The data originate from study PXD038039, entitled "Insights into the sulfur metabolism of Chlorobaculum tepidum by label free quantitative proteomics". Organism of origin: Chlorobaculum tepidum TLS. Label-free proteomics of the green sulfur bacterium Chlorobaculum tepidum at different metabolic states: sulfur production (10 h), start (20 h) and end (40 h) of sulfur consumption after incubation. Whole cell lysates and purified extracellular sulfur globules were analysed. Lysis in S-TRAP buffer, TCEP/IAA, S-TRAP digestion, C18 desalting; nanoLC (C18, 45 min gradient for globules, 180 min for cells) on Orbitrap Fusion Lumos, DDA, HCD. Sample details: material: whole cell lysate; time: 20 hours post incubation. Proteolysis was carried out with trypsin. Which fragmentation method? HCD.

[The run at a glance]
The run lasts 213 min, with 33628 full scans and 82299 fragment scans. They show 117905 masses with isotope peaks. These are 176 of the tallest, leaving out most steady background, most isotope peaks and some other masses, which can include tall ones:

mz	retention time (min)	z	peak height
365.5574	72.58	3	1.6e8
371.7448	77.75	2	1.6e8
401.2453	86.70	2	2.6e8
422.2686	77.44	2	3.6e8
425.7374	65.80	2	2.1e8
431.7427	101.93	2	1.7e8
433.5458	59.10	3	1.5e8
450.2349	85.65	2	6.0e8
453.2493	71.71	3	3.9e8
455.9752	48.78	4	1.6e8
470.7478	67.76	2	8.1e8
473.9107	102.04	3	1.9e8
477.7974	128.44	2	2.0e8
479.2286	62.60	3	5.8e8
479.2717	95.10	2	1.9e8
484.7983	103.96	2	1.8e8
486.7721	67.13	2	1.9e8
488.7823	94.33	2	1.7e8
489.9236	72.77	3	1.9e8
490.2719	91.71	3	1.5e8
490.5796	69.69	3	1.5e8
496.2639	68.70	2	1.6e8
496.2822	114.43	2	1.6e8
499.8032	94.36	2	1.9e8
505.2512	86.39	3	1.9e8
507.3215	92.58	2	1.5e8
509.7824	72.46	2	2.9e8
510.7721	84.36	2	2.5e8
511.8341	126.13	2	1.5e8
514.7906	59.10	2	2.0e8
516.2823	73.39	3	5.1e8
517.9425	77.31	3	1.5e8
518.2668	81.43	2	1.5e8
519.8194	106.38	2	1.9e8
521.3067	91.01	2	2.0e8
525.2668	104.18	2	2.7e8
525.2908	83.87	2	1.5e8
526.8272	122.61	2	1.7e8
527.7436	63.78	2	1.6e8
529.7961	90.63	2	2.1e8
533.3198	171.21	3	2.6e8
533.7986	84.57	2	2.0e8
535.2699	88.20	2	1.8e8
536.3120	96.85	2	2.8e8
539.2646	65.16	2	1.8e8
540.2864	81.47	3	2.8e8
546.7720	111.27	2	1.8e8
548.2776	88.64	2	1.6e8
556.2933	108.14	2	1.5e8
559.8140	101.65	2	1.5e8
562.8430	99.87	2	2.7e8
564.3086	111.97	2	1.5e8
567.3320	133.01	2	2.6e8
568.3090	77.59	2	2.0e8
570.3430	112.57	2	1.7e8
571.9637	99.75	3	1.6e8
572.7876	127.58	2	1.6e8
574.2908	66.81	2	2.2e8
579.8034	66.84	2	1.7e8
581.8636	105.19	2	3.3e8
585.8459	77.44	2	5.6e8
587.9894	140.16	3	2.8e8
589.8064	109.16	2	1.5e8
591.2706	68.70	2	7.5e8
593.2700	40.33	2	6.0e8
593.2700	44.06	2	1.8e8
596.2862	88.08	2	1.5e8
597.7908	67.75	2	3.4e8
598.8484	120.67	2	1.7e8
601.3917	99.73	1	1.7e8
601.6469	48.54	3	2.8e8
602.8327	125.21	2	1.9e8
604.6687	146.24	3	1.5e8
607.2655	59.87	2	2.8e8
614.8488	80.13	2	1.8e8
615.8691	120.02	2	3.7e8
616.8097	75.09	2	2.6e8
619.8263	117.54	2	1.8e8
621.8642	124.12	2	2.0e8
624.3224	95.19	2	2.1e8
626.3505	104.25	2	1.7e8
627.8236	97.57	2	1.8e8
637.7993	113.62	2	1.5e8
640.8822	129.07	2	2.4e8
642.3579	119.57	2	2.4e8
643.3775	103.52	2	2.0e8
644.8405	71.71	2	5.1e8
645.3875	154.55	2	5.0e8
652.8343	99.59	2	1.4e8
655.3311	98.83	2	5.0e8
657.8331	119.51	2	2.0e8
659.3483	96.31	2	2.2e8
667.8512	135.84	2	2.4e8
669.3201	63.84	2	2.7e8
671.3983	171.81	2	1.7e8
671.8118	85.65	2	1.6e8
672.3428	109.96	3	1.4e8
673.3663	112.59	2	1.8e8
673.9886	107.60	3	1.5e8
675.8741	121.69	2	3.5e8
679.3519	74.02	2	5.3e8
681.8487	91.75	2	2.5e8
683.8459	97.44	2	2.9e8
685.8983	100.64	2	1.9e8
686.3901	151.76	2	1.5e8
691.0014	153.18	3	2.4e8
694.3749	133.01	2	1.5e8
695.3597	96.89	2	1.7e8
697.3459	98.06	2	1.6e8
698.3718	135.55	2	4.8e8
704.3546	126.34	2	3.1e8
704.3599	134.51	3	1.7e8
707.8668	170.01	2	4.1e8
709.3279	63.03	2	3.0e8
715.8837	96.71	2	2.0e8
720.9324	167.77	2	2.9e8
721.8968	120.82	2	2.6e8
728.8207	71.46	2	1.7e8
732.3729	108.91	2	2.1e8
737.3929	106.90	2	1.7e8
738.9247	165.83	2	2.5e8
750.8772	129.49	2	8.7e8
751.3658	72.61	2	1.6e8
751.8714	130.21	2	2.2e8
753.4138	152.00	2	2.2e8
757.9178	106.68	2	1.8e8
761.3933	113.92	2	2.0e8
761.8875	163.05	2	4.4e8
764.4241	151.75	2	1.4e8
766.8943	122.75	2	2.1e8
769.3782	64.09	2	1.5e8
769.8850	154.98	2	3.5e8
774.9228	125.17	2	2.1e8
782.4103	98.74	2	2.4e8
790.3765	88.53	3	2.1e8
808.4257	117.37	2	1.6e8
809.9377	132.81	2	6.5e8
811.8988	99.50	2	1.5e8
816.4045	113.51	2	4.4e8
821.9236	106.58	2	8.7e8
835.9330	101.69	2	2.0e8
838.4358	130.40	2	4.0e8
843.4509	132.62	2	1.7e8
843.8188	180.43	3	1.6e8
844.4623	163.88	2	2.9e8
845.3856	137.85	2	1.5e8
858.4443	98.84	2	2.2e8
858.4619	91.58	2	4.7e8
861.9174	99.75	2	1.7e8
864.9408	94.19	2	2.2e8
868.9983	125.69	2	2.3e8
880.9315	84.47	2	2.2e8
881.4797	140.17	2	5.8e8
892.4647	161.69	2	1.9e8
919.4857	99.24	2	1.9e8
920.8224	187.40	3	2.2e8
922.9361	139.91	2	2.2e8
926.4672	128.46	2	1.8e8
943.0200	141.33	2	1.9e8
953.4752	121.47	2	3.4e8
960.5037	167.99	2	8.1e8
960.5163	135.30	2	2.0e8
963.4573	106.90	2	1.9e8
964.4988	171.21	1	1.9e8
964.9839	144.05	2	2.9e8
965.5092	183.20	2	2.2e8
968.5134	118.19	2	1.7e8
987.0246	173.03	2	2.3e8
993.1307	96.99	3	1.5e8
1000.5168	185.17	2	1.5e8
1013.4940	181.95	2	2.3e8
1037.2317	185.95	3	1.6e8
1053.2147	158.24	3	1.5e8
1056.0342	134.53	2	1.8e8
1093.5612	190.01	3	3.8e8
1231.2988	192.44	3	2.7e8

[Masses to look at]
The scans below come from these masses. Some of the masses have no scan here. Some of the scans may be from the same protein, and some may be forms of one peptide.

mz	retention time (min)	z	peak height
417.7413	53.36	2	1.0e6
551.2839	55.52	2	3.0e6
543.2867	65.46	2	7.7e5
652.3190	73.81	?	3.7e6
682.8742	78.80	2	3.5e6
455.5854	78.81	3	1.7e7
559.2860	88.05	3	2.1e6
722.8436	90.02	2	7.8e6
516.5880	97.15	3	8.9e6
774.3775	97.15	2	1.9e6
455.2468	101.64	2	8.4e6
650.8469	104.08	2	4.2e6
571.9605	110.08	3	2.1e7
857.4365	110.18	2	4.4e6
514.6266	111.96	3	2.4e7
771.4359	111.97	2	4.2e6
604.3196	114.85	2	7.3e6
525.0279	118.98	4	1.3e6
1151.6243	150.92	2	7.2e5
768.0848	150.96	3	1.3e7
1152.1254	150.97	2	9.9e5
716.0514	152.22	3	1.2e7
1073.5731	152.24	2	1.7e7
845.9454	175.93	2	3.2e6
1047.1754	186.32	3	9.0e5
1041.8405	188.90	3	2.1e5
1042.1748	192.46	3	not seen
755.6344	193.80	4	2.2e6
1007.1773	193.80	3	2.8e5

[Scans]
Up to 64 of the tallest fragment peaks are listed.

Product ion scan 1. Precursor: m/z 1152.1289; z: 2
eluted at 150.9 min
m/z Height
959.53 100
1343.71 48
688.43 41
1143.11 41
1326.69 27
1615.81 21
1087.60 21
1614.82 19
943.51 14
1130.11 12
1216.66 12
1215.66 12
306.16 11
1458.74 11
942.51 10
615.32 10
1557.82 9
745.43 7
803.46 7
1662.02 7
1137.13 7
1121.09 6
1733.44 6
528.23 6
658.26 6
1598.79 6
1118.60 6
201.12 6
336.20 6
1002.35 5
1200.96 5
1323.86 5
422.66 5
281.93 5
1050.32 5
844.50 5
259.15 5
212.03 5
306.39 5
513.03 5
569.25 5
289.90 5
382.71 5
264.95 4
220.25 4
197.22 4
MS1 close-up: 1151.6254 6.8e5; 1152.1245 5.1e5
Sequence: RFQTVIVDQPSVEDTVSILR picked at isotope +1
Confidence in the match: fairly confident, 90%
Source protein: Probable chaperone protein ClpB 2 (clpB2, Q8KA87)
Fragment assignments: b8 959.53, y12 1343.71, y6 688.43, p-NH3^2 1143.11, y12-NH3 1326.69, b14+i 1615.81, b9 1087.60, b14 1614.82, b8-NH3+i 943.51, y11+i 1216.66, y11 1215.66, y13 1458.74, b8-NH3 942.51, b5-NH3 615.32, y14 1557.82, b6 745.43, y7 803.46, int. PSVED 528.23, y10 1118.60, int. TV 201.12, b7 844.50

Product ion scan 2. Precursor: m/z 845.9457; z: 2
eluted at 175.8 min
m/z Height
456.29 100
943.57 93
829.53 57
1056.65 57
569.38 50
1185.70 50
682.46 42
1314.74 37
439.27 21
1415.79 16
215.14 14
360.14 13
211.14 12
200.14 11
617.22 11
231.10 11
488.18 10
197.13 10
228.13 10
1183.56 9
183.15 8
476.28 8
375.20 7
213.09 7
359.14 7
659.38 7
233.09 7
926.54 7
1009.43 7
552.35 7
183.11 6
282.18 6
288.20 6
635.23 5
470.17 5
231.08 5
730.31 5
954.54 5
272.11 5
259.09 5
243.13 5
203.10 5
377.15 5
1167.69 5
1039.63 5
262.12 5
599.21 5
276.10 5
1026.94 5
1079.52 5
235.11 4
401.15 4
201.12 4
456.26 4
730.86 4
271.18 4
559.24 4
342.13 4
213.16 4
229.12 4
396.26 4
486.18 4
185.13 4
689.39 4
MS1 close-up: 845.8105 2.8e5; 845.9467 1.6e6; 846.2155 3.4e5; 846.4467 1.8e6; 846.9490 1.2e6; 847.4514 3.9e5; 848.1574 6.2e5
Sequence: SGMTEELNFILPALR
Confidence in the match: confident, 99%
Source protein: Carbohydrate isomerase, KpsF/GutQ family (CT0270, Q8KFQ2)
Fragment assignments: y4 456.29, y8 943.57, y7 829.53, y9 1056.65, y5 569.38, y10 1185.70, y6 682.46, y11 1314.74, y4-NH3 439.27, y12 1415.79, int. EL-CO 215.14, int. TEE 360.14, int. LP 211.14, int. LN-CO 200.14, b6-H2O 617.22, int. TE 231.10, b5-H2O 488.18, int. LN 228.13, int. LP-CO 183.15, int. LNF 375.20, int. TE-H2O 213.09, b4-H2O 359.14, int. MT 233.09, y8-NH3 926.54, b9 1009.43, y5-NH3 552.35, int. LPA 282.18, y2 288.20, b6 635.23, b7-H2O 730.31, int. EE 259.09, int. EL 243.13, int. TE-CO 203.10, b4 377.15, y10-H2O 1167.69, y9-NH3 1039.63, int. NF 262.12, b3 276.10, y2-NH3 271.18, int. TEE-H2O 342.13, int. AL 185.13

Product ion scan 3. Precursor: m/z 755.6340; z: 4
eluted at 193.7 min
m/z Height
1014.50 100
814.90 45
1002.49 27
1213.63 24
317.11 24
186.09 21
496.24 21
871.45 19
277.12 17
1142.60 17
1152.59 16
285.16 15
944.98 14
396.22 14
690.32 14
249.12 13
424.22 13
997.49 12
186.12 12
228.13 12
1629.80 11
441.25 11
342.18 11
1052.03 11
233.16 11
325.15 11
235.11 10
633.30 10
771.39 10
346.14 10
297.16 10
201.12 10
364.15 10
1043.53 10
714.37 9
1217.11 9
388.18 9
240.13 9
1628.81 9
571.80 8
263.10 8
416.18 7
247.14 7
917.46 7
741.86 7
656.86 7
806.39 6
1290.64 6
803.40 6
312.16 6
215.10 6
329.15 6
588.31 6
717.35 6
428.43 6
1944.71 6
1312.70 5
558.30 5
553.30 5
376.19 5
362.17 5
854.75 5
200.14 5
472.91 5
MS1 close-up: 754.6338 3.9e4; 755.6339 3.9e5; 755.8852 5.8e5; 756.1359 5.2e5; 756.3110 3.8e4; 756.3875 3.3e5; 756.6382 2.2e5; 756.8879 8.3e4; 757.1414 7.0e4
Sequence: GVANVFESLVDFISNDVAKPNIGHGYEK
Confidence in the match: confident, 99%
Source protein: ATP synthase subunit a 2 (atpB2, Q8KGE7)
Fragment assignments: y9 1014.50, y15^2 814.90, y18^2 1002.49, y11 1213.63, int. SND 317.11, int. AN 186.09, y4 496.24, y16^2 871.45, int. FE 277.12, y10 1142.60, int. VAN 285.16, y17^2 944.98, y6 690.32, int. FE-CO 249.12, b5-NH3 424.22, b3 228.13, y15+i 1629.80, b5 441.25, b4 342.18, b20^2 1052.03, b4-NH3 325.15, int. DF-CO 235.11, y5 633.30, y14^2 771.39, int. FES-H2O 346.14, int. SL 201.12, int. FES 364.15, b20-NH3^2 1043.53, y13^2 714.37, y15 1628.81, y10^2 571.80, int. DF 263.10, int. SNDV 416.18, int. VF 247.14, y12^2 656.86, y15-NH3^2 806.39, y7 803.40, int. VD 215.10, int. NDV 329.15, b6 588.31, b7 717.35, y12 1312.70, int. VFE 376.19, int. VDF 362.17, a3 200.14

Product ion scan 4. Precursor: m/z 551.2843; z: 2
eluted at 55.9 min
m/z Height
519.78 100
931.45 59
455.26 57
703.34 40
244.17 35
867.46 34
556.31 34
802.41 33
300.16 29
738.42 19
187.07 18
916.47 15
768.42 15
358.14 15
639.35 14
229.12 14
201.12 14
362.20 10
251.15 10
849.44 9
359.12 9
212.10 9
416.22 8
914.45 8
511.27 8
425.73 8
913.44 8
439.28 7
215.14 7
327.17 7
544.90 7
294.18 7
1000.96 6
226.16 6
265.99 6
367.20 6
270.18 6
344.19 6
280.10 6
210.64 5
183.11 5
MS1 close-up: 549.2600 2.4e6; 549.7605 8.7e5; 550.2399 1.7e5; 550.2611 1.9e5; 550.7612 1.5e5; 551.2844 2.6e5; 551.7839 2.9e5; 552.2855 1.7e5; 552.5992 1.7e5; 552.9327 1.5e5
Sequence: AVEVM[Oxidation]TPNPK
Confidence in the match: confident, 99%
Source protein: Carbohydrate isomerase, KpsF/GutQ family (CT0270, Q8KFQ2)
Fragment assignments: y8 931.45, y4 455.26, y6 703.34, y2 244.17, y8-CH4SO 867.46, y5 556.31, y7 802.41, b3 300.16, y7-CH4SO 738.42, y6-CH4SO 639.35, int. VE 229.12, int. VE-CO 201.12, int. PN 212.10, y8-H2O+i 914.45, y8-H2O 913.44, y2-H2O 226.16

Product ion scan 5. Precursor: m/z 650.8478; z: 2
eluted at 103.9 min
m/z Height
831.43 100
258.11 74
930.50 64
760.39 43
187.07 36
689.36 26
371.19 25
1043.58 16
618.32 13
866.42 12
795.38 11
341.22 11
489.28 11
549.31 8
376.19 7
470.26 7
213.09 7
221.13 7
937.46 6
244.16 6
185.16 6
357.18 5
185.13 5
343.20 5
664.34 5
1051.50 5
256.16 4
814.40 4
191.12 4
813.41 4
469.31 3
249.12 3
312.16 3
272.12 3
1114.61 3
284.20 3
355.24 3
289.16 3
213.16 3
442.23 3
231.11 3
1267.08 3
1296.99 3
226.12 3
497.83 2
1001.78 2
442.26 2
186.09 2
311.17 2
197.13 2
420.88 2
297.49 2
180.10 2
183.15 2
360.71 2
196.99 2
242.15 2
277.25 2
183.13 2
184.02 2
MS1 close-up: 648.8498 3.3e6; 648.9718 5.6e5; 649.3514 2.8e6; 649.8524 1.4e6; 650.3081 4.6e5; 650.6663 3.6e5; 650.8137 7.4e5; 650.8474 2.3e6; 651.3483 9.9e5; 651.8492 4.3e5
Sequence: DAALVAAAELSNR
Confidence in the match: confident, 99%
Source protein: Probable chaperone protein ClpB 2 (clpB2, Q8KA87)
Fragment assignments: y8 831.43, b3 258.11, y9 930.50, y7 760.39, b2 187.07, y6 689.36, b4 371.19, y10 1043.58, y5 618.32, y4 489.28, y3 376.19, b5 470.26, int. LV-CO 185.16, int. AL 185.13, a4 343.20, int. AAL 256.16, y8-NH3 814.40, y8-H2O 813.41, int. AAE 272.12, int. ALV 284.20, int. AALV 355.24, y2 289.16, int. LV 213.16, a5 442.26, int. VAA 242.15
Likely also present: FTNAAMDGFAVR (2+, m/z 650.31): b2 249.12, y5 549.31, y6 664.34, y7 795.38, y8 866.42, y9 937.46, y10 1051.50

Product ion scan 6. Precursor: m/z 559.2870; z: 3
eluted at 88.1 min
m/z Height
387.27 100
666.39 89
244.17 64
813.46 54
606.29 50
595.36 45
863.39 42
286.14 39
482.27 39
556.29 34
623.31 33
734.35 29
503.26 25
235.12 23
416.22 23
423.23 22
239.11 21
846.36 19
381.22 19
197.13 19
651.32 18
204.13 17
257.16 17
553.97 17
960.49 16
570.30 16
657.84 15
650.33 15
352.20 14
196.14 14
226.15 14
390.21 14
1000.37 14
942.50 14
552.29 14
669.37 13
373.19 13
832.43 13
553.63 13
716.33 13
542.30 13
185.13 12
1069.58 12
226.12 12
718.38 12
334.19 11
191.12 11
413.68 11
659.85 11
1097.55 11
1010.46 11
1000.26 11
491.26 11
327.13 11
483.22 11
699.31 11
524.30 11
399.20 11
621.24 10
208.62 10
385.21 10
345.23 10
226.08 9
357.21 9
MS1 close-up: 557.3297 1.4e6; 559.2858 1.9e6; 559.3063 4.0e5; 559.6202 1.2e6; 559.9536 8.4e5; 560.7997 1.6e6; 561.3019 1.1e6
Sequence: KNFTDQEFALTHPK
Confidence in the match: confident, 99%
Source protein: Carbohydrate isomerase, KpsF/GutQ family (CT0270, Q8KFQ2)
Fragment assignments: y6 666.39, y2 244.17, y7 813.46, b5 606.29, y5 595.36, b7 863.39, y4 482.27, b6 734.35, int. HP 235.12, int. ALTH 423.23, int. TH 239.11, b7-NH3 846.36, y3 381.22, int. LTH 352.20, y2-H2O 226.15, b3 390.21, y8 942.50, b3-NH3 373.19, int. AL 185.13, b2-NH3 226.12, int. LTH-H2O 334.19, y3^2 191.12, b8 1010.46, b4 491.26

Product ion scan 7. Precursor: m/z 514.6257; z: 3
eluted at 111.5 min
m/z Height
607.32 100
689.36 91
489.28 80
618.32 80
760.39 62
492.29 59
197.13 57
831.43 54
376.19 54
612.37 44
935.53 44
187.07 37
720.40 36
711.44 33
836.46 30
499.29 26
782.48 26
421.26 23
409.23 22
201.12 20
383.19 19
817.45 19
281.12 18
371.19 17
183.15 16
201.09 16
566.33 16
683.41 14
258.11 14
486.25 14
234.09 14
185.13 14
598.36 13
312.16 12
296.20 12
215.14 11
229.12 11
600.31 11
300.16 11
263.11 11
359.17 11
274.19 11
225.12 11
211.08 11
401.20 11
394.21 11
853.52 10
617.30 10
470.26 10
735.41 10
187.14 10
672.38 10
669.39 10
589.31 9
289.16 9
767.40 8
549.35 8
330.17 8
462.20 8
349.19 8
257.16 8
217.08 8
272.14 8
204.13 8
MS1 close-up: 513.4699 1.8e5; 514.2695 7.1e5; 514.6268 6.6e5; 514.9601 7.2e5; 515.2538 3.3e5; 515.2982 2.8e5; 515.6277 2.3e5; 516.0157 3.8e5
Against scan 5, the neutral mass is about 241.17 Da heavier. Shared peaks include that scan's y2, y3, y4, y5, y6, y7 and y8. Shifted by that mass: scan 5's b3 to 499.29 (b5 here), b4 to 612.37 (b6 here), b5 to 711.44 (b7 here).
Sequence: IKDAALVAAAELSNR
Confidence in the match: confident, 99%
Source protein: Probable chaperone protein ClpB 2 (clpB2, Q8KA87)
Fragment assignments: y6 689.36, y4 489.28, y5 618.32, y7 760.39, y8 831.43, y3 376.19, b6 612.37, int. DA 187.07, b7 711.44, b5 499.29, b8 782.48, int. LS 201.12, int. DAAL 371.19, int. AE 201.09, int. DAA 258.11, int. AL 185.13, int. ELS-H2O 312.16, y5-H2O 600.31, y3-NH3 359.17, int. AELS 401.20, b9 853.52, y2 289.16, int. ELS 330.17, y2-NH3 272.14

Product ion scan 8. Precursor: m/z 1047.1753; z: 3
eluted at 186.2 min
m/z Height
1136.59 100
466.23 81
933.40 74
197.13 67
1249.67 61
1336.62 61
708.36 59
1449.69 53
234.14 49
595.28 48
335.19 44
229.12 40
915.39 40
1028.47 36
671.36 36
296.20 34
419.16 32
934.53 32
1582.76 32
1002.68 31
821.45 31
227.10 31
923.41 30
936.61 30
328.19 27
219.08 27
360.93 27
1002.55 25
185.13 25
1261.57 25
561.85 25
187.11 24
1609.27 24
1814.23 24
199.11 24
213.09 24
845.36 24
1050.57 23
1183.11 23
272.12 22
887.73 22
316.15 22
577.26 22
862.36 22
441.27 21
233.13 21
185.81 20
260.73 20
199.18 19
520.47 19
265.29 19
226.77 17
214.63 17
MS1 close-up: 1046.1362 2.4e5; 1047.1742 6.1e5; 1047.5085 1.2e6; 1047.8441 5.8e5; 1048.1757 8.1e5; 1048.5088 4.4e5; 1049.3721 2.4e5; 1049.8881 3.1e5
Sequence: VGDVM[Oxidation]ATGDALPVVSEDAM[Oxidation]LSDLILEMTSK
Confidence in the match: fairly confident, 90%
Source protein: Carbohydrate isomerase, KpsF/GutQ family (CT0270, Q8KFQ2)
Fragment assignments: y10 1136.59, y4 466.23, b10 933.40, int. PV 197.13, y11 1249.67, y6 708.36, y2 234.14, y5 595.28, y3 335.19, int. DL 229.12, b10-H2O 915.39, b11-H2O 1028.47, int. PVV 296.20, int. GDVM[Oxidation] 419.16, y8 934.53, y14 1582.76, y7 821.45, int. M[Oxidation]A 219.08, int. AL 185.13, int. VS 187.11, b3 272.12, int. VSE 316.15, y5-H2O 577.26, b9 862.36

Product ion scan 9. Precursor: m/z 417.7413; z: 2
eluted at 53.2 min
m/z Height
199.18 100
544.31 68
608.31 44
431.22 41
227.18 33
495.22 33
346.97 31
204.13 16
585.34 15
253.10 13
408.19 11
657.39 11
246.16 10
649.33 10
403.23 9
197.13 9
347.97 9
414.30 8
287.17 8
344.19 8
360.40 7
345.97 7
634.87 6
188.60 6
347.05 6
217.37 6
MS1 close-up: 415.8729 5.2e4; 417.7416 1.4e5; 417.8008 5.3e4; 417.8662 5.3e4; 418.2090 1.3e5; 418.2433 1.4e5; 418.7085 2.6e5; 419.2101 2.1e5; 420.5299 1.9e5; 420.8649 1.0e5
Sequence: IIISGM[Oxidation]GK
Confidence in the match: confident, 99%
Source protein: Carbohydrate isomerase, KpsF/GutQ family (CT0270, Q8KFQ2)
Fragment assignments: a2 199.18, y6-CH4SO 544.31, y6 608.31, y5-CH4SO 431.22, b2 227.18, y5 495.22, y2 204.13, y4 408.19, y7-CH4SO 657.39, y3-CH4SO 287.17, y4-CH4SO 344.19

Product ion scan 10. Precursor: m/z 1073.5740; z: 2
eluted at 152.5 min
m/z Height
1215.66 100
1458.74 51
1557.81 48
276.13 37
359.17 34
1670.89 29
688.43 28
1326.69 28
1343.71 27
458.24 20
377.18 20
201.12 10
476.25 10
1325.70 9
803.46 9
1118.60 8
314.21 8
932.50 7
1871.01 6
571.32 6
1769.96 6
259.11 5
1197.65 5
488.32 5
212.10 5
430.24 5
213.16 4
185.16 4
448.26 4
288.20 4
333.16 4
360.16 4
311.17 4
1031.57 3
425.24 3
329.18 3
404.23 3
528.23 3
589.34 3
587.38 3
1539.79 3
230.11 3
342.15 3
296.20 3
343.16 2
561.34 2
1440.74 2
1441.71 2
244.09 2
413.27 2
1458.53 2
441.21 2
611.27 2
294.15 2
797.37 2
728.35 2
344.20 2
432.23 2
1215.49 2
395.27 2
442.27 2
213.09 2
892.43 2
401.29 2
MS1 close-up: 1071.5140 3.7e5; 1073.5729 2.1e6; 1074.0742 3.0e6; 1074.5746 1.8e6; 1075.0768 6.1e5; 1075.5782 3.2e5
Sequence: FQTVIVDQPSVEDTVSILR
Confidence in the match: confident, 99%
Source protein: Probable chaperone protein ClpB 2 (clpB2, Q8KA87)
Fragment assignments: y11 1215.66, y14 1557.81, b2 276.13, b3-H2O 359.17, y15 1670.89, y6 688.43, y12-NH3 1326.69, y12 1343.71, b4-H2O 458.24, b3 377.18, int. TV 201.12, b4 476.25, y12-H2O 1325.70, y7 803.46, y10 1118.60, int. TVI 314.21, y8 932.50, y17 1871.01, b5-H2O 571.32, y16 1769.96, b2-NH3 259.11, y11-H2O 1197.65, y4 488.32, int. QT-H2O 212.10, int. VI 213.16, int. VI-CO 185.16, a4 448.26, y2 288.20, b3-NH3 360.16, int. QTV-H2O 311.17, y9 1031.57, int. QTV 329.18, int. PSVED 528.23, b5 589.34, y5 587.38, y14-H2O 1539.79, int. QT 230.11, int. TVI-H2O 296.20, int. VDQ 343.16, a5 561.34, y13-H2O 1440.74, y13-NH3 1441.71, int. DQ 244.09, int. TVIV 413.27, int. QTVI 442.27, y3 401.29

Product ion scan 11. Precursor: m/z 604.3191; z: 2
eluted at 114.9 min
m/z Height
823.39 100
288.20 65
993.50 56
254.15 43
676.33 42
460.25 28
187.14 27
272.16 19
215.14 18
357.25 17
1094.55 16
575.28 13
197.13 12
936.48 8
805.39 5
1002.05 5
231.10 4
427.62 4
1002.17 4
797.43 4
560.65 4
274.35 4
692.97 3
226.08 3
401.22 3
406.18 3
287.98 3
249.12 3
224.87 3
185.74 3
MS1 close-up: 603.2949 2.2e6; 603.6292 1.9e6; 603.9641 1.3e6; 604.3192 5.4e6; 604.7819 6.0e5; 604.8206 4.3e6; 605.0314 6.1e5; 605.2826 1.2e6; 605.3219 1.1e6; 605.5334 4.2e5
Sequence: LTGIFTDGDLR
Confidence in the match: confident, 99%
Source protein: Carbohydrate isomerase, KpsF/GutQ family (CT0270, Q8KFQ2)
Fragment assignments: y7 823.39, y2 288.20, y9 993.50, b3-H2O 254.15, y6 676.33, y4 460.25, a2 187.14, b3 272.16, b2 215.14, y10 1094.55, y5 575.28, b2-H2O 197.13, y8 936.48, y7-H2O 805.39, int. FT 249.12

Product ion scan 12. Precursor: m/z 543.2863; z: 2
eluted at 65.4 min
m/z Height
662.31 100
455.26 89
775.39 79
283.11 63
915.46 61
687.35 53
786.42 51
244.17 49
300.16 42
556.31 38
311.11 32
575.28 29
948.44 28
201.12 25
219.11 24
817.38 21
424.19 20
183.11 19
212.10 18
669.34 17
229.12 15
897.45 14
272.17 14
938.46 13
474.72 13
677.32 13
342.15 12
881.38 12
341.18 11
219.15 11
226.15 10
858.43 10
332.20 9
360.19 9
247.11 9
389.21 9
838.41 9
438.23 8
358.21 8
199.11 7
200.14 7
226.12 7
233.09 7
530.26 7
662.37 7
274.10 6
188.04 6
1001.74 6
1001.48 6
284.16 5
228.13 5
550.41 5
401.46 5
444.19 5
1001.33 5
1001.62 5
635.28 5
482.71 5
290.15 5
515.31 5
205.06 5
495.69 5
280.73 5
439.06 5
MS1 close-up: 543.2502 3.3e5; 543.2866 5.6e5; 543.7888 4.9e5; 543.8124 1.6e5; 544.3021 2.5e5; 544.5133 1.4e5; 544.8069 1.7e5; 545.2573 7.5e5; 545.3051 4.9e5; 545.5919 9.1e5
Relative to scan 4, the neutral mass is about 16.00 Da lighter. The peaks in common include that scan's b3, y2, y4 and y5. Moved by the same mass: that scan's y6 to 687.35, y7 to 786.42, y8 to 915.46.
Sequence: AVEVMTPNPK
Confidence in the match: confident, 99%
Source protein: Carbohydrate isomerase, KpsF/GutQ family (CT0270, Q8KFQ2)
Fragment assignments: y4 455.26, y8 915.46, y6 687.35, y7 786.42, y2 244.17, b3 300.16, y5 556.31, y6-H2O 669.34, y8-H2O 897.45, y3-NH3 341.18, y2-H2O 226.15, y4-NH3 438.23, y3 358.21, b5 530.26, int. MTPN 444.19
Likely also present: M[Oxidation]YLSGEVDR (2+, m/z 543.25): y2 290.15, b2 311.11, y3 389.21, b3 424.19, y5 575.28, y6 662.31, y7 775.39, y8 938.46

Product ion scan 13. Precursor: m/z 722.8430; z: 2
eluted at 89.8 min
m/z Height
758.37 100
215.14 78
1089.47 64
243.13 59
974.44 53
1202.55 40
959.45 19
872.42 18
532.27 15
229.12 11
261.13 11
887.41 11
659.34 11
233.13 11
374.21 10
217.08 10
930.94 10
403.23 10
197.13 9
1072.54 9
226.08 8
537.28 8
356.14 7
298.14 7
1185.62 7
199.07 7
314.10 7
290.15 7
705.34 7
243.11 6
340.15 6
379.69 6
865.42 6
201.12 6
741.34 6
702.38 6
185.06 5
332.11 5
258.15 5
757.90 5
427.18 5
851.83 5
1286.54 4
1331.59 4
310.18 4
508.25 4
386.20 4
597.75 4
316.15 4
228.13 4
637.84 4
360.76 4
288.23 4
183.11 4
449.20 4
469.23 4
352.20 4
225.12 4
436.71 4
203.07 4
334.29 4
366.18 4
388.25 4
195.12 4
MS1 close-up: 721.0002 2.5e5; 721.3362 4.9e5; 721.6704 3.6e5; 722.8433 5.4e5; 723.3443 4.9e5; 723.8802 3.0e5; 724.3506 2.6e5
Sequence: LEIDSEPEELDR
Confidence in the match: confident, 99%
Source protein: Probable chaperone protein ClpB 2 (clpB2, Q8KA87)
Fragment assignments: y6 758.37, a2 215.14, y9 1089.47, b2 243.13, y8 974.44, y10 1202.55, y4 532.27, int. ID 229.12, y7 887.41, int. SE 217.08, y3 403.23, int. EPE 356.14, int. IDS-H2O 298.14, int. SE-H2O 199.07, int. DSE-H2O 314.10, y2 290.15, y6^2 379.69, int. ID-CO 201.12, y6-NH3 741.34, int. DS-H2O 185.06, int. DSE 332.11, y11 1331.59, y3-NH3 386.20, int. IDS 316.15, int. PEEL 469.23, b2-H2O 225.12, int. DS 203.07

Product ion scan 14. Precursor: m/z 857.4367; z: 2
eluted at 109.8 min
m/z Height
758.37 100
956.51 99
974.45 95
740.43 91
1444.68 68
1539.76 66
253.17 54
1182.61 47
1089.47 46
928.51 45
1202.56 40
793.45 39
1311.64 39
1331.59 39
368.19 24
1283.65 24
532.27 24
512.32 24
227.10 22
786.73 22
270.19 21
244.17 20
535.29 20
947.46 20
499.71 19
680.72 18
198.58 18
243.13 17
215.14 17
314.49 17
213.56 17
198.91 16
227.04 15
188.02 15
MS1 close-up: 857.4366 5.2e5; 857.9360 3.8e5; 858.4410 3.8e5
Against scan 13, the neutral mass is about 269.19 Da heavier. The peaks in common include scan 13's y4, y6, y8, y9, y10 and y11. Moved by the same mass: that scan's b2 to 512.32 (b4 here).
Sequence: LRLEIDSEPEELDR
Confidence in the match: confident, 99%
Source protein: Probable chaperone protein ClpB 2 (clpB2, Q8KA87)
Fragment assignments: y6 758.37, b8 956.51, y8 974.45, b6 740.43, y12 1444.68, b13 1539.76, b2-NH3 253.17, b10 1182.61, y9 1089.47, a8 928.51, y10 1202.56, b11 1311.64, y11 1331.59, a11 1283.65, y4 532.27, b4 512.32, int. EP 227.10, b2 270.19, int. LE 243.13, int. LE-CO 215.14

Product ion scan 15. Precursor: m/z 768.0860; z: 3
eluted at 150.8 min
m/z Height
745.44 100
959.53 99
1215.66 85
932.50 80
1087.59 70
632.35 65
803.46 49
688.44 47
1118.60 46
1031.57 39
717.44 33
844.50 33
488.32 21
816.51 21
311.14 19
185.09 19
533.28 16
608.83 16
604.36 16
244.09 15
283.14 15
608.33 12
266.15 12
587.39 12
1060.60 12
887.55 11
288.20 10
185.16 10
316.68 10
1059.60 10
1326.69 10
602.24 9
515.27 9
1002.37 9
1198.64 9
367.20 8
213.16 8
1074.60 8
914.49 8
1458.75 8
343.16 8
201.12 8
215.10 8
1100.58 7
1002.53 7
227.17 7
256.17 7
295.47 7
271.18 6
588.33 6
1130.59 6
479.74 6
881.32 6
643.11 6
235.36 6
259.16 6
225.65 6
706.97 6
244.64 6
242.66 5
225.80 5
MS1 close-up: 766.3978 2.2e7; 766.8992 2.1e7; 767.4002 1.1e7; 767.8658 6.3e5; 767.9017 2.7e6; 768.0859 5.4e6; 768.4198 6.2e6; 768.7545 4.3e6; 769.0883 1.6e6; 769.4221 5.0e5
Compared with scan 10, this peptide measures about 156.10 Da heavier. Recurring here: that scan's y4, y5, y6, y7, y8, y9, y10 and y11. Moved by the same mass: that scan's b3 to 533.28 (b4 here), b4 to 632.35 (b5 here), b5 to 745.44 (b6 here).
Sequence: RFQTVIVDQPSVEDTVSILR
Confidence in the match: confident, 99%
Source protein: Probable chaperone protein ClpB 2 (clpB2, Q8KA87)
Fragment assignments: b6 745.44, b8 959.53, y11 1215.66, y8 932.50, b9 1087.59, b5 632.35, y7 803.46, y6 688.44, y10 1118.60, y9 1031.57, a6 717.44, b7 844.50, y4 488.32, a7 816.51, int. PS 185.09, b4 533.28, y11^2+i 608.83, a5 604.36, int. DQ 244.09, y11^2 608.33, y5 587.39, a9+i 1060.60, y2 288.20, int. VI-CO 185.16, b5^2 316.68, a9 1059.60, y12-NH3 1326.69, b4-H2O 515.27, y11-NH3 1198.64, int. VI 213.16, y8-H2O 914.49, y13 1458.75, int. VDQ 343.16, int. TV 201.12, int. VD 215.10, int. IL 227.17, y2-NH3 271.18

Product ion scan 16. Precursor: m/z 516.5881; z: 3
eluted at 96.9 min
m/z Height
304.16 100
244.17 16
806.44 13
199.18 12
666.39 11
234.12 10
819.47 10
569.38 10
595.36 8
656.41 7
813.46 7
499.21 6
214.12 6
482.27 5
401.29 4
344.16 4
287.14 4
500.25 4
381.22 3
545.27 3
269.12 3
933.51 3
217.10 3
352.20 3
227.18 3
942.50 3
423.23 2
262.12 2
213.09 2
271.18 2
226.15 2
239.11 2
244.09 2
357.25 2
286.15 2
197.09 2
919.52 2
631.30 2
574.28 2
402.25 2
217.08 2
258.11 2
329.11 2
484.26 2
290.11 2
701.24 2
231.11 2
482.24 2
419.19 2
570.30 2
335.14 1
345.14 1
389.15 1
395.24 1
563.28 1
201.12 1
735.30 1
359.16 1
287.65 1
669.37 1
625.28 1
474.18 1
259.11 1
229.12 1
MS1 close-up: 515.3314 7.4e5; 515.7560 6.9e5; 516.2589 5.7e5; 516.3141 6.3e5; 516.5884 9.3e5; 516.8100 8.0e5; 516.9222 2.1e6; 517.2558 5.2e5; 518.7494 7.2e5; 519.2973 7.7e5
Against scan 6, the neutral mass is about 128.10 Da lighter. The peaks in common include scan 6's y2, y3, y4, y5, y6, y7 and y8. Moved by the same mass: that scan's b3 to 262.12 (b2 here), b7 to 735.30 (b6 here).
Sequence: NFTDQEFALTHPK
Confidence in the match: confident, 99%
Source protein: Carbohydrate isomerase, KpsF/GutQ family (CT0270, Q8KFQ2)
Fragment assignments: y2 244.17, y6 666.39, a2 234.12, y5 595.36, y7 813.46, y4 482.27, y3 381.22, int. LTH 352.20, y8 942.50, int. ALTH 423.23, b2 262.12, y2-H2O 226.15, int. TDQ 345.14, b6 735.30, int. TDQE 474.18

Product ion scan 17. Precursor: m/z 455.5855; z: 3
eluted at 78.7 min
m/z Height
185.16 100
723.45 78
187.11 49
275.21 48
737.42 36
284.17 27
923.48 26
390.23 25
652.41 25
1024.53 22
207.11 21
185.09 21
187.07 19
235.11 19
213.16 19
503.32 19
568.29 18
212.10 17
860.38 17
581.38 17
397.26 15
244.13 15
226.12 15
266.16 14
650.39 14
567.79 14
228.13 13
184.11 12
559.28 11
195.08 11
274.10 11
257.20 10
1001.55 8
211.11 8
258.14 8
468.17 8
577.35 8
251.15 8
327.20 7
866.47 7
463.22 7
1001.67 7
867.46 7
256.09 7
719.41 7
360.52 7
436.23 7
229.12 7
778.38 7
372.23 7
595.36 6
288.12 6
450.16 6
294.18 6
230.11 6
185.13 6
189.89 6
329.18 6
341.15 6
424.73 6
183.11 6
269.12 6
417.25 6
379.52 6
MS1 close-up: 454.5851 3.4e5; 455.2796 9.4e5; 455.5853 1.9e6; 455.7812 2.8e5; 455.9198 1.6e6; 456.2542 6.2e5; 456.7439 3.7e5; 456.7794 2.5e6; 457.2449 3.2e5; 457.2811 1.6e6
Sequence: LVQTGESFLDKK
Confidence in the match: confident, 99%
Source protein: Carbohydrate isomerase, KpsF/GutQ family (CT0270, Q8KFQ2)
Fragment assignments: a2 185.16, y3-NH3^2 187.11, y2 275.21, y6 737.42, y8 923.48, y3 390.23, y9 1024.53, int. SF-CO 207.11, int. GE 187.07, int. SF 235.11, b2 213.16, y4 503.32, y10-NH3^2 568.29, int. QT-H2O 212.10, int. DK 244.13, y5 650.39, y10-H2O^2 567.79, int. VQ 228.13, int. GES 274.10, y2-H2O 257.20, y7 866.47, int. SFLD 463.22, int. GES-H2O 256.09, y6-H2O 719.41, int. LD 229.12, y3-H2O 372.23, int. TGE 288.12, int. QT 230.11, int. VQT 329.18, y7-H2O^2 424.73

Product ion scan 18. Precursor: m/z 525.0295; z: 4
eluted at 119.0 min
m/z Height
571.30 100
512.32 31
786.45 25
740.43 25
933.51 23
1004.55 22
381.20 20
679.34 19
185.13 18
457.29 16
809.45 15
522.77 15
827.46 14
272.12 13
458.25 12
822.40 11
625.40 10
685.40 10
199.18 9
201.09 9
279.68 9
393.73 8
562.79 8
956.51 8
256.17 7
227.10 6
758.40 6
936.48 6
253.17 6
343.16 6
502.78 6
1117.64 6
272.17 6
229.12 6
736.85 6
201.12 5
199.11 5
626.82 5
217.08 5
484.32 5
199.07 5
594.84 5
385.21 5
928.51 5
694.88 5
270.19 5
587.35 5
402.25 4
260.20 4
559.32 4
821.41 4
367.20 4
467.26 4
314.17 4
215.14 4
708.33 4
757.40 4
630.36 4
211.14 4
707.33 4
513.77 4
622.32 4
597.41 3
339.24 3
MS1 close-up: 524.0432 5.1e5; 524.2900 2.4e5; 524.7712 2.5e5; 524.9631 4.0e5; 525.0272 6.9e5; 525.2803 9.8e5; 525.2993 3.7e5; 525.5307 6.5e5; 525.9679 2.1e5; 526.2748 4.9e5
Compared with scan 14, the neutral mass is about 383.23 Da heavier. The peaks in common include scan 14's b2, b4, b6 and b8.
Sequence: LRLEIDSEPEELDRINR
Confidence in the match: confident, 99%
Source protein: Probable chaperone protein ClpB 2 (clpB2, Q8KA87)
Fragment assignments: y9^2 571.30, b4 512.32, b6 740.43, y9^3 381.20, y11^2 679.34, b7-H2O 809.45, y8^2 522.77, b7 827.46, y7^2 458.25, b5 625.40, y4^2 279.68, y6^2 393.73, y9-NH3^2 562.79, b8 956.51, int. EP 227.10, b2-NH3 253.17, int. ID 229.12, y12^2 736.85, int. ID-CO 201.12, int. EP-CO 199.11, y10-H2O^2 626.82, int. SE 217.08, a4 484.32, int. SE-H2O 199.07, a8 928.51, b2 270.19, y3 402.25, y8-H2O^2 513.77, a5 597.41
Likely also present: LAEAALAFTIDGKPR (3+, m/z 524.96): b2 185.13, y2 272.17, b3 314.17, b4 385.21, y4 457.29, y6 685.40, y7 786.45, y8 933.51, y9 1004.55, y10 1117.64

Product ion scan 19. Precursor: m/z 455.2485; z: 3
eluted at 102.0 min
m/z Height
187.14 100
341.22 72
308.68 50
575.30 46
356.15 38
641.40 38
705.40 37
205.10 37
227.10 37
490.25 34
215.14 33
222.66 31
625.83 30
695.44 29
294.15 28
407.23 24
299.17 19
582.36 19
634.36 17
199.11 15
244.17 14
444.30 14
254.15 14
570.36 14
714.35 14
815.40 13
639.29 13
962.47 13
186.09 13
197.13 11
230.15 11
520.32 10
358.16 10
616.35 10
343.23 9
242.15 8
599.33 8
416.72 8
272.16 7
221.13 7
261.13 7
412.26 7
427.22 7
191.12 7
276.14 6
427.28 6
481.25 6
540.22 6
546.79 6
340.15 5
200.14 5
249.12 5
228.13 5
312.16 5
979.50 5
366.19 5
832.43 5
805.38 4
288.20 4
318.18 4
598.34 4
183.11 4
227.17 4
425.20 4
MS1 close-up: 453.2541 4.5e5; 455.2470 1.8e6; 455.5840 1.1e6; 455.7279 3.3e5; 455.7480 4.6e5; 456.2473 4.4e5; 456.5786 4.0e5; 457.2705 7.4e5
Compared with scan 11, the neutral mass is about 156.10 Da heavier. Recurring here: that scan's b2 and b3. Shifted by that mass: that scan's y2 to 444.30 (y3 here), y4 to 616.35 (y5 here), y6 to 832.43 (y7 here), y7 to 979.50 (y8 here).
Sequence: LTGIFTDGDLRR
Confidence in the match: confident, 99%
Source protein: Carbohydrate isomerase, KpsF/GutQ family (CT0270, Q8KFQ2)
Fragment assignments: a2 187.14, y5^2 308.68, y10^2 575.30, y8^2 490.25, b2 215.14, y3^2 222.66, y11^2 625.83, a3 244.17, y3 444.30, b3-H2O 254.15, y6-NH3 714.35, y7-NH3 815.40, y8-NH3 962.47, b2-H2O 197.13, y5 616.35, y5-NH3 599.33, y7^2 416.72, b3 272.16, int. FT-CO 221.13, y3-NH3 427.28, y8-H2O^2 481.25, y9^2 546.79, int. FT 249.12, y8 979.50, y6^2 366.19, y7 832.43, int. GIF 318.18, y5-H2O 598.34
Likely also present: GFANILM[Oxidation]K (2+, m/z 455.25): b2 205.10, b3 276.14, y2 294.15, y3 407.23, y4 520.32, y5 634.36, y6 705.40

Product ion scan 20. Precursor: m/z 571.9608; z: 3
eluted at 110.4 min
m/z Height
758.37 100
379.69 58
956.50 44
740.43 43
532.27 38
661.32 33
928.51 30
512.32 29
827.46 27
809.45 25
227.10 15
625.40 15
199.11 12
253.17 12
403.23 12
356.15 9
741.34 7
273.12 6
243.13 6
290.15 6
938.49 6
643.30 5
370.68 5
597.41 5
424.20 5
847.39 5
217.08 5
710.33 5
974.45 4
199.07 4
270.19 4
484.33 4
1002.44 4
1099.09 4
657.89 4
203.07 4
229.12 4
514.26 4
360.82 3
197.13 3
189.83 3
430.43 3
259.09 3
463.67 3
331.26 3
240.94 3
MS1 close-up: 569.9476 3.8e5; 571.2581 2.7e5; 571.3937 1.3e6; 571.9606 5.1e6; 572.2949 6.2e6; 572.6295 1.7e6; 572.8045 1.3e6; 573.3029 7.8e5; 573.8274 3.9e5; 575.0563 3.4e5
Same neutral mass as scan 14, in a different charge state. Recurring here: scan 14's b2, b4, b6, b8, y4, y6 and y8.
Sequence: LRLEIDSEPEELDR
Confidence in the match: confident, 99%
Source protein: Probable chaperone protein ClpB 2 (clpB2, Q8KA87)
Fragment assignments: y6 758.37, y6^2 379.69, b8 956.50, b6 740.43, y4 532.27, y5 661.32, a8 928.51, b4 512.32, b7 827.46, b7-H2O 809.45, int. EP 227.10, b5 625.40, int. EP-CO 199.11, b2-NH3 253.17, y3 403.23, int. EPE 356.15, y6-NH3 741.34, y2-NH3 273.12, int. LE 243.13, y2 290.15, b8-H2O 938.49, y5-H2O 643.30, y6-H2O^2 370.68, a5 597.41, int. SE 217.08, y8 974.45, int. SE-H2O 199.07, b2 270.19, a4 484.33, int. DS 203.07, int. ID 229.12, y4-H2O 514.26, int. EE 259.09

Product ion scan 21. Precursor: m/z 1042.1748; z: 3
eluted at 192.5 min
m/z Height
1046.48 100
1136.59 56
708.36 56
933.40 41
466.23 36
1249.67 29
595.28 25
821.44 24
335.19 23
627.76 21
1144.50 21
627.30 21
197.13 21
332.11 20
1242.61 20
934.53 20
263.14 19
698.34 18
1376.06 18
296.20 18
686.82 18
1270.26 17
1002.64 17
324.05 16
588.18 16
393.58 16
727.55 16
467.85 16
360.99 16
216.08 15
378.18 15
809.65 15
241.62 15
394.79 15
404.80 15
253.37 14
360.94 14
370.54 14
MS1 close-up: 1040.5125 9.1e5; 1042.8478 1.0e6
Sequence: VGDVM[Oxidation]ATGDALPVVSEDAMLSDLILEMTSK picked at isotope +1
Confidence in the match: fairly confident, 90%
Source protein: Carbohydrate isomerase, KpsF/GutQ family (CT0270, Q8KFQ2)
Fragment assignments: b11 1046.48, y10 1136.59, y6 708.36, b10 933.40, y4 466.23, y11 1249.67, y5 595.28, y7 821.44, y3 335.19, int. PVVSED 627.30, int. PV 197.13, int. SED 332.11, b13 1242.61, y8 934.53, int. PVV 296.20

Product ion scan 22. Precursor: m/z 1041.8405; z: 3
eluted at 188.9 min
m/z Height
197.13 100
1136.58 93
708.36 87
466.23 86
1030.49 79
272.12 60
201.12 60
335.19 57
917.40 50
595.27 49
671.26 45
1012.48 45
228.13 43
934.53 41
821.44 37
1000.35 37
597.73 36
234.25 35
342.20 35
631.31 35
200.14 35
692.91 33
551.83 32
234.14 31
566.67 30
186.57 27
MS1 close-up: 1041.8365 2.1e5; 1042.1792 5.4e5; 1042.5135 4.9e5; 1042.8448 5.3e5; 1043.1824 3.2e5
Against scan 8, the neutral mass is about 16.00 Da lighter. Recurring here: that scan's y2, y3, y4, y5, y6, y7, y8 and y10. Shifted by that mass: that scan's b10 to 917.40.
Sequence: VGDVMATGDALPVVSEDAM[Oxidation]LSDLILEMTSK
Confidence in the match: fairly confident, 90%
Source protein: Carbohydrate isomerase, KpsF/GutQ family (CT0270, Q8KFQ2)
Fragment assignments: int. PV 197.13, y10 1136.58, y6 708.36, y4 466.23, b11 1030.49, b3 272.12, int. LS 201.12, y3 335.19, b10 917.40, y5 595.27, b11-H2O 1012.48, y8 934.53, y7 821.44, int. DLI 342.20, y2 234.14

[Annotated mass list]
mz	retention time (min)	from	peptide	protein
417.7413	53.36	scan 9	IIISGM[Oxidation]GK	Carbohydrate isomerase, KpsF/GutQ family (Q8KFQ2)
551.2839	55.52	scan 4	AVEVM[Oxidation]TPNPK	Carbohydrate isomerase, KpsF/GutQ family (Q8KFQ2)
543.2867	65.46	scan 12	AVEVMTPNPK	Carbohydrate isomerase, KpsF/GutQ family (Q8KFQ2)
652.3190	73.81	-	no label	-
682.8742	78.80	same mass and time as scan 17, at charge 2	LVQTGESFLDKK	Carbohydrate isomerase, KpsF/GutQ family (Q8KFQ2)
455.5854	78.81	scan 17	LVQTGESFLDKK	Carbohydrate isomerase, KpsF/GutQ family (Q8KFQ2)
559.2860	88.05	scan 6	KNFTDQEFALTHPK	Carbohydrate isomerase, KpsF/GutQ family (Q8KFQ2)
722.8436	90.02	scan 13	LEIDSEPEELDR	clpB2
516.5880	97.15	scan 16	NFTDQEFALTHPK	Carbohydrate isomerase, KpsF/GutQ family (Q8KFQ2)
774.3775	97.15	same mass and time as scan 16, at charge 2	NFTDQEFALTHPK	Carbohydrate isomerase, KpsF/GutQ family (Q8KFQ2)
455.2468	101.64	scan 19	LTGIFTDGDLRR	Carbohydrate isomerase, KpsF/GutQ family (Q8KFQ2)
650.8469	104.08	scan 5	DAALVAAAELSNR	clpB2
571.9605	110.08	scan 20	LRLEIDSEPEELDR	clpB2
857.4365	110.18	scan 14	LRLEIDSEPEELDR	clpB2
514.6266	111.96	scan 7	IKDAALVAAAELSNR	clpB2
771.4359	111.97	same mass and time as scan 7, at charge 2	IKDAALVAAAELSNR	clpB2
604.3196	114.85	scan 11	LTGIFTDGDLR	Carbohydrate isomerase, KpsF/GutQ family (Q8KFQ2)
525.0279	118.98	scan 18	LRLEIDSEPEELDRINR	clpB2
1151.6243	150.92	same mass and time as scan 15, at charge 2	RFQTVIVDQPSVEDTVSILR	clpB2
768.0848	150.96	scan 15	RFQTVIVDQPSVEDTVSILR	clpB2
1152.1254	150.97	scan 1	RFQTVIVDQPSVEDTVSILR picked at isotope +1	clpB2
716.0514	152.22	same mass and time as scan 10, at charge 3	FQTVIVDQPSVEDTVSILR	clpB2
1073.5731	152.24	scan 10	FQTVIVDQPSVEDTVSILR	clpB2
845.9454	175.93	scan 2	SGMTEELNFILPALR	Carbohydrate isomerase, KpsF/GutQ family (Q8KFQ2)
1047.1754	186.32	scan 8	VGDVM[Oxidation]ATGDALPVVSEDAM[Oxidation]LSDLILEMTSK	Carbohydrate isomerase, KpsF/GutQ family (Q8KFQ2)
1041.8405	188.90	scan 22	VGDVMATGDALPVVSEDAM[Oxidation]LSDLILEMTSK	Carbohydrate isomerase, KpsF/GutQ family (Q8KFQ2)
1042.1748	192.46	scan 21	VGDVM[Oxidation]ATGDALPVVSEDAMLSDLILEMTSK picked at isotope +1	Carbohydrate isomerase, KpsF/GutQ family (Q8KFQ2)
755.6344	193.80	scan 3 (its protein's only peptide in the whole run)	GVANVFESLVDFISNDVAKPNIGHGYEK	atpB2 (rests on one peptide)
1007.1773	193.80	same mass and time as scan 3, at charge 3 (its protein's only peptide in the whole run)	GVANVFESLVDFISNDVAKPNIGHGYEK	atpB2 (rests on one peptide)

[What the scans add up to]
- Scans 1, 5, 7, 10, 13, 14, 15, 18 and 20: 7 peptides of Probable chaperone protein ClpB 2 (clpB2, Q8KA87). These scans cover residues 335-354, 368-382 and 404-420 of its 442 residues.
- Scans 2, 4, 6, 8, 9, 11, 12, 16, 17, 19, 21 and 22: 9 peptides of Carbohydrate isomerase, KpsF/GutQ family (CT0270, Q8KFQ2). These scans cover residues 23-30, 77-91, 153-166, 177-206 and 220-253 of its 299 residues.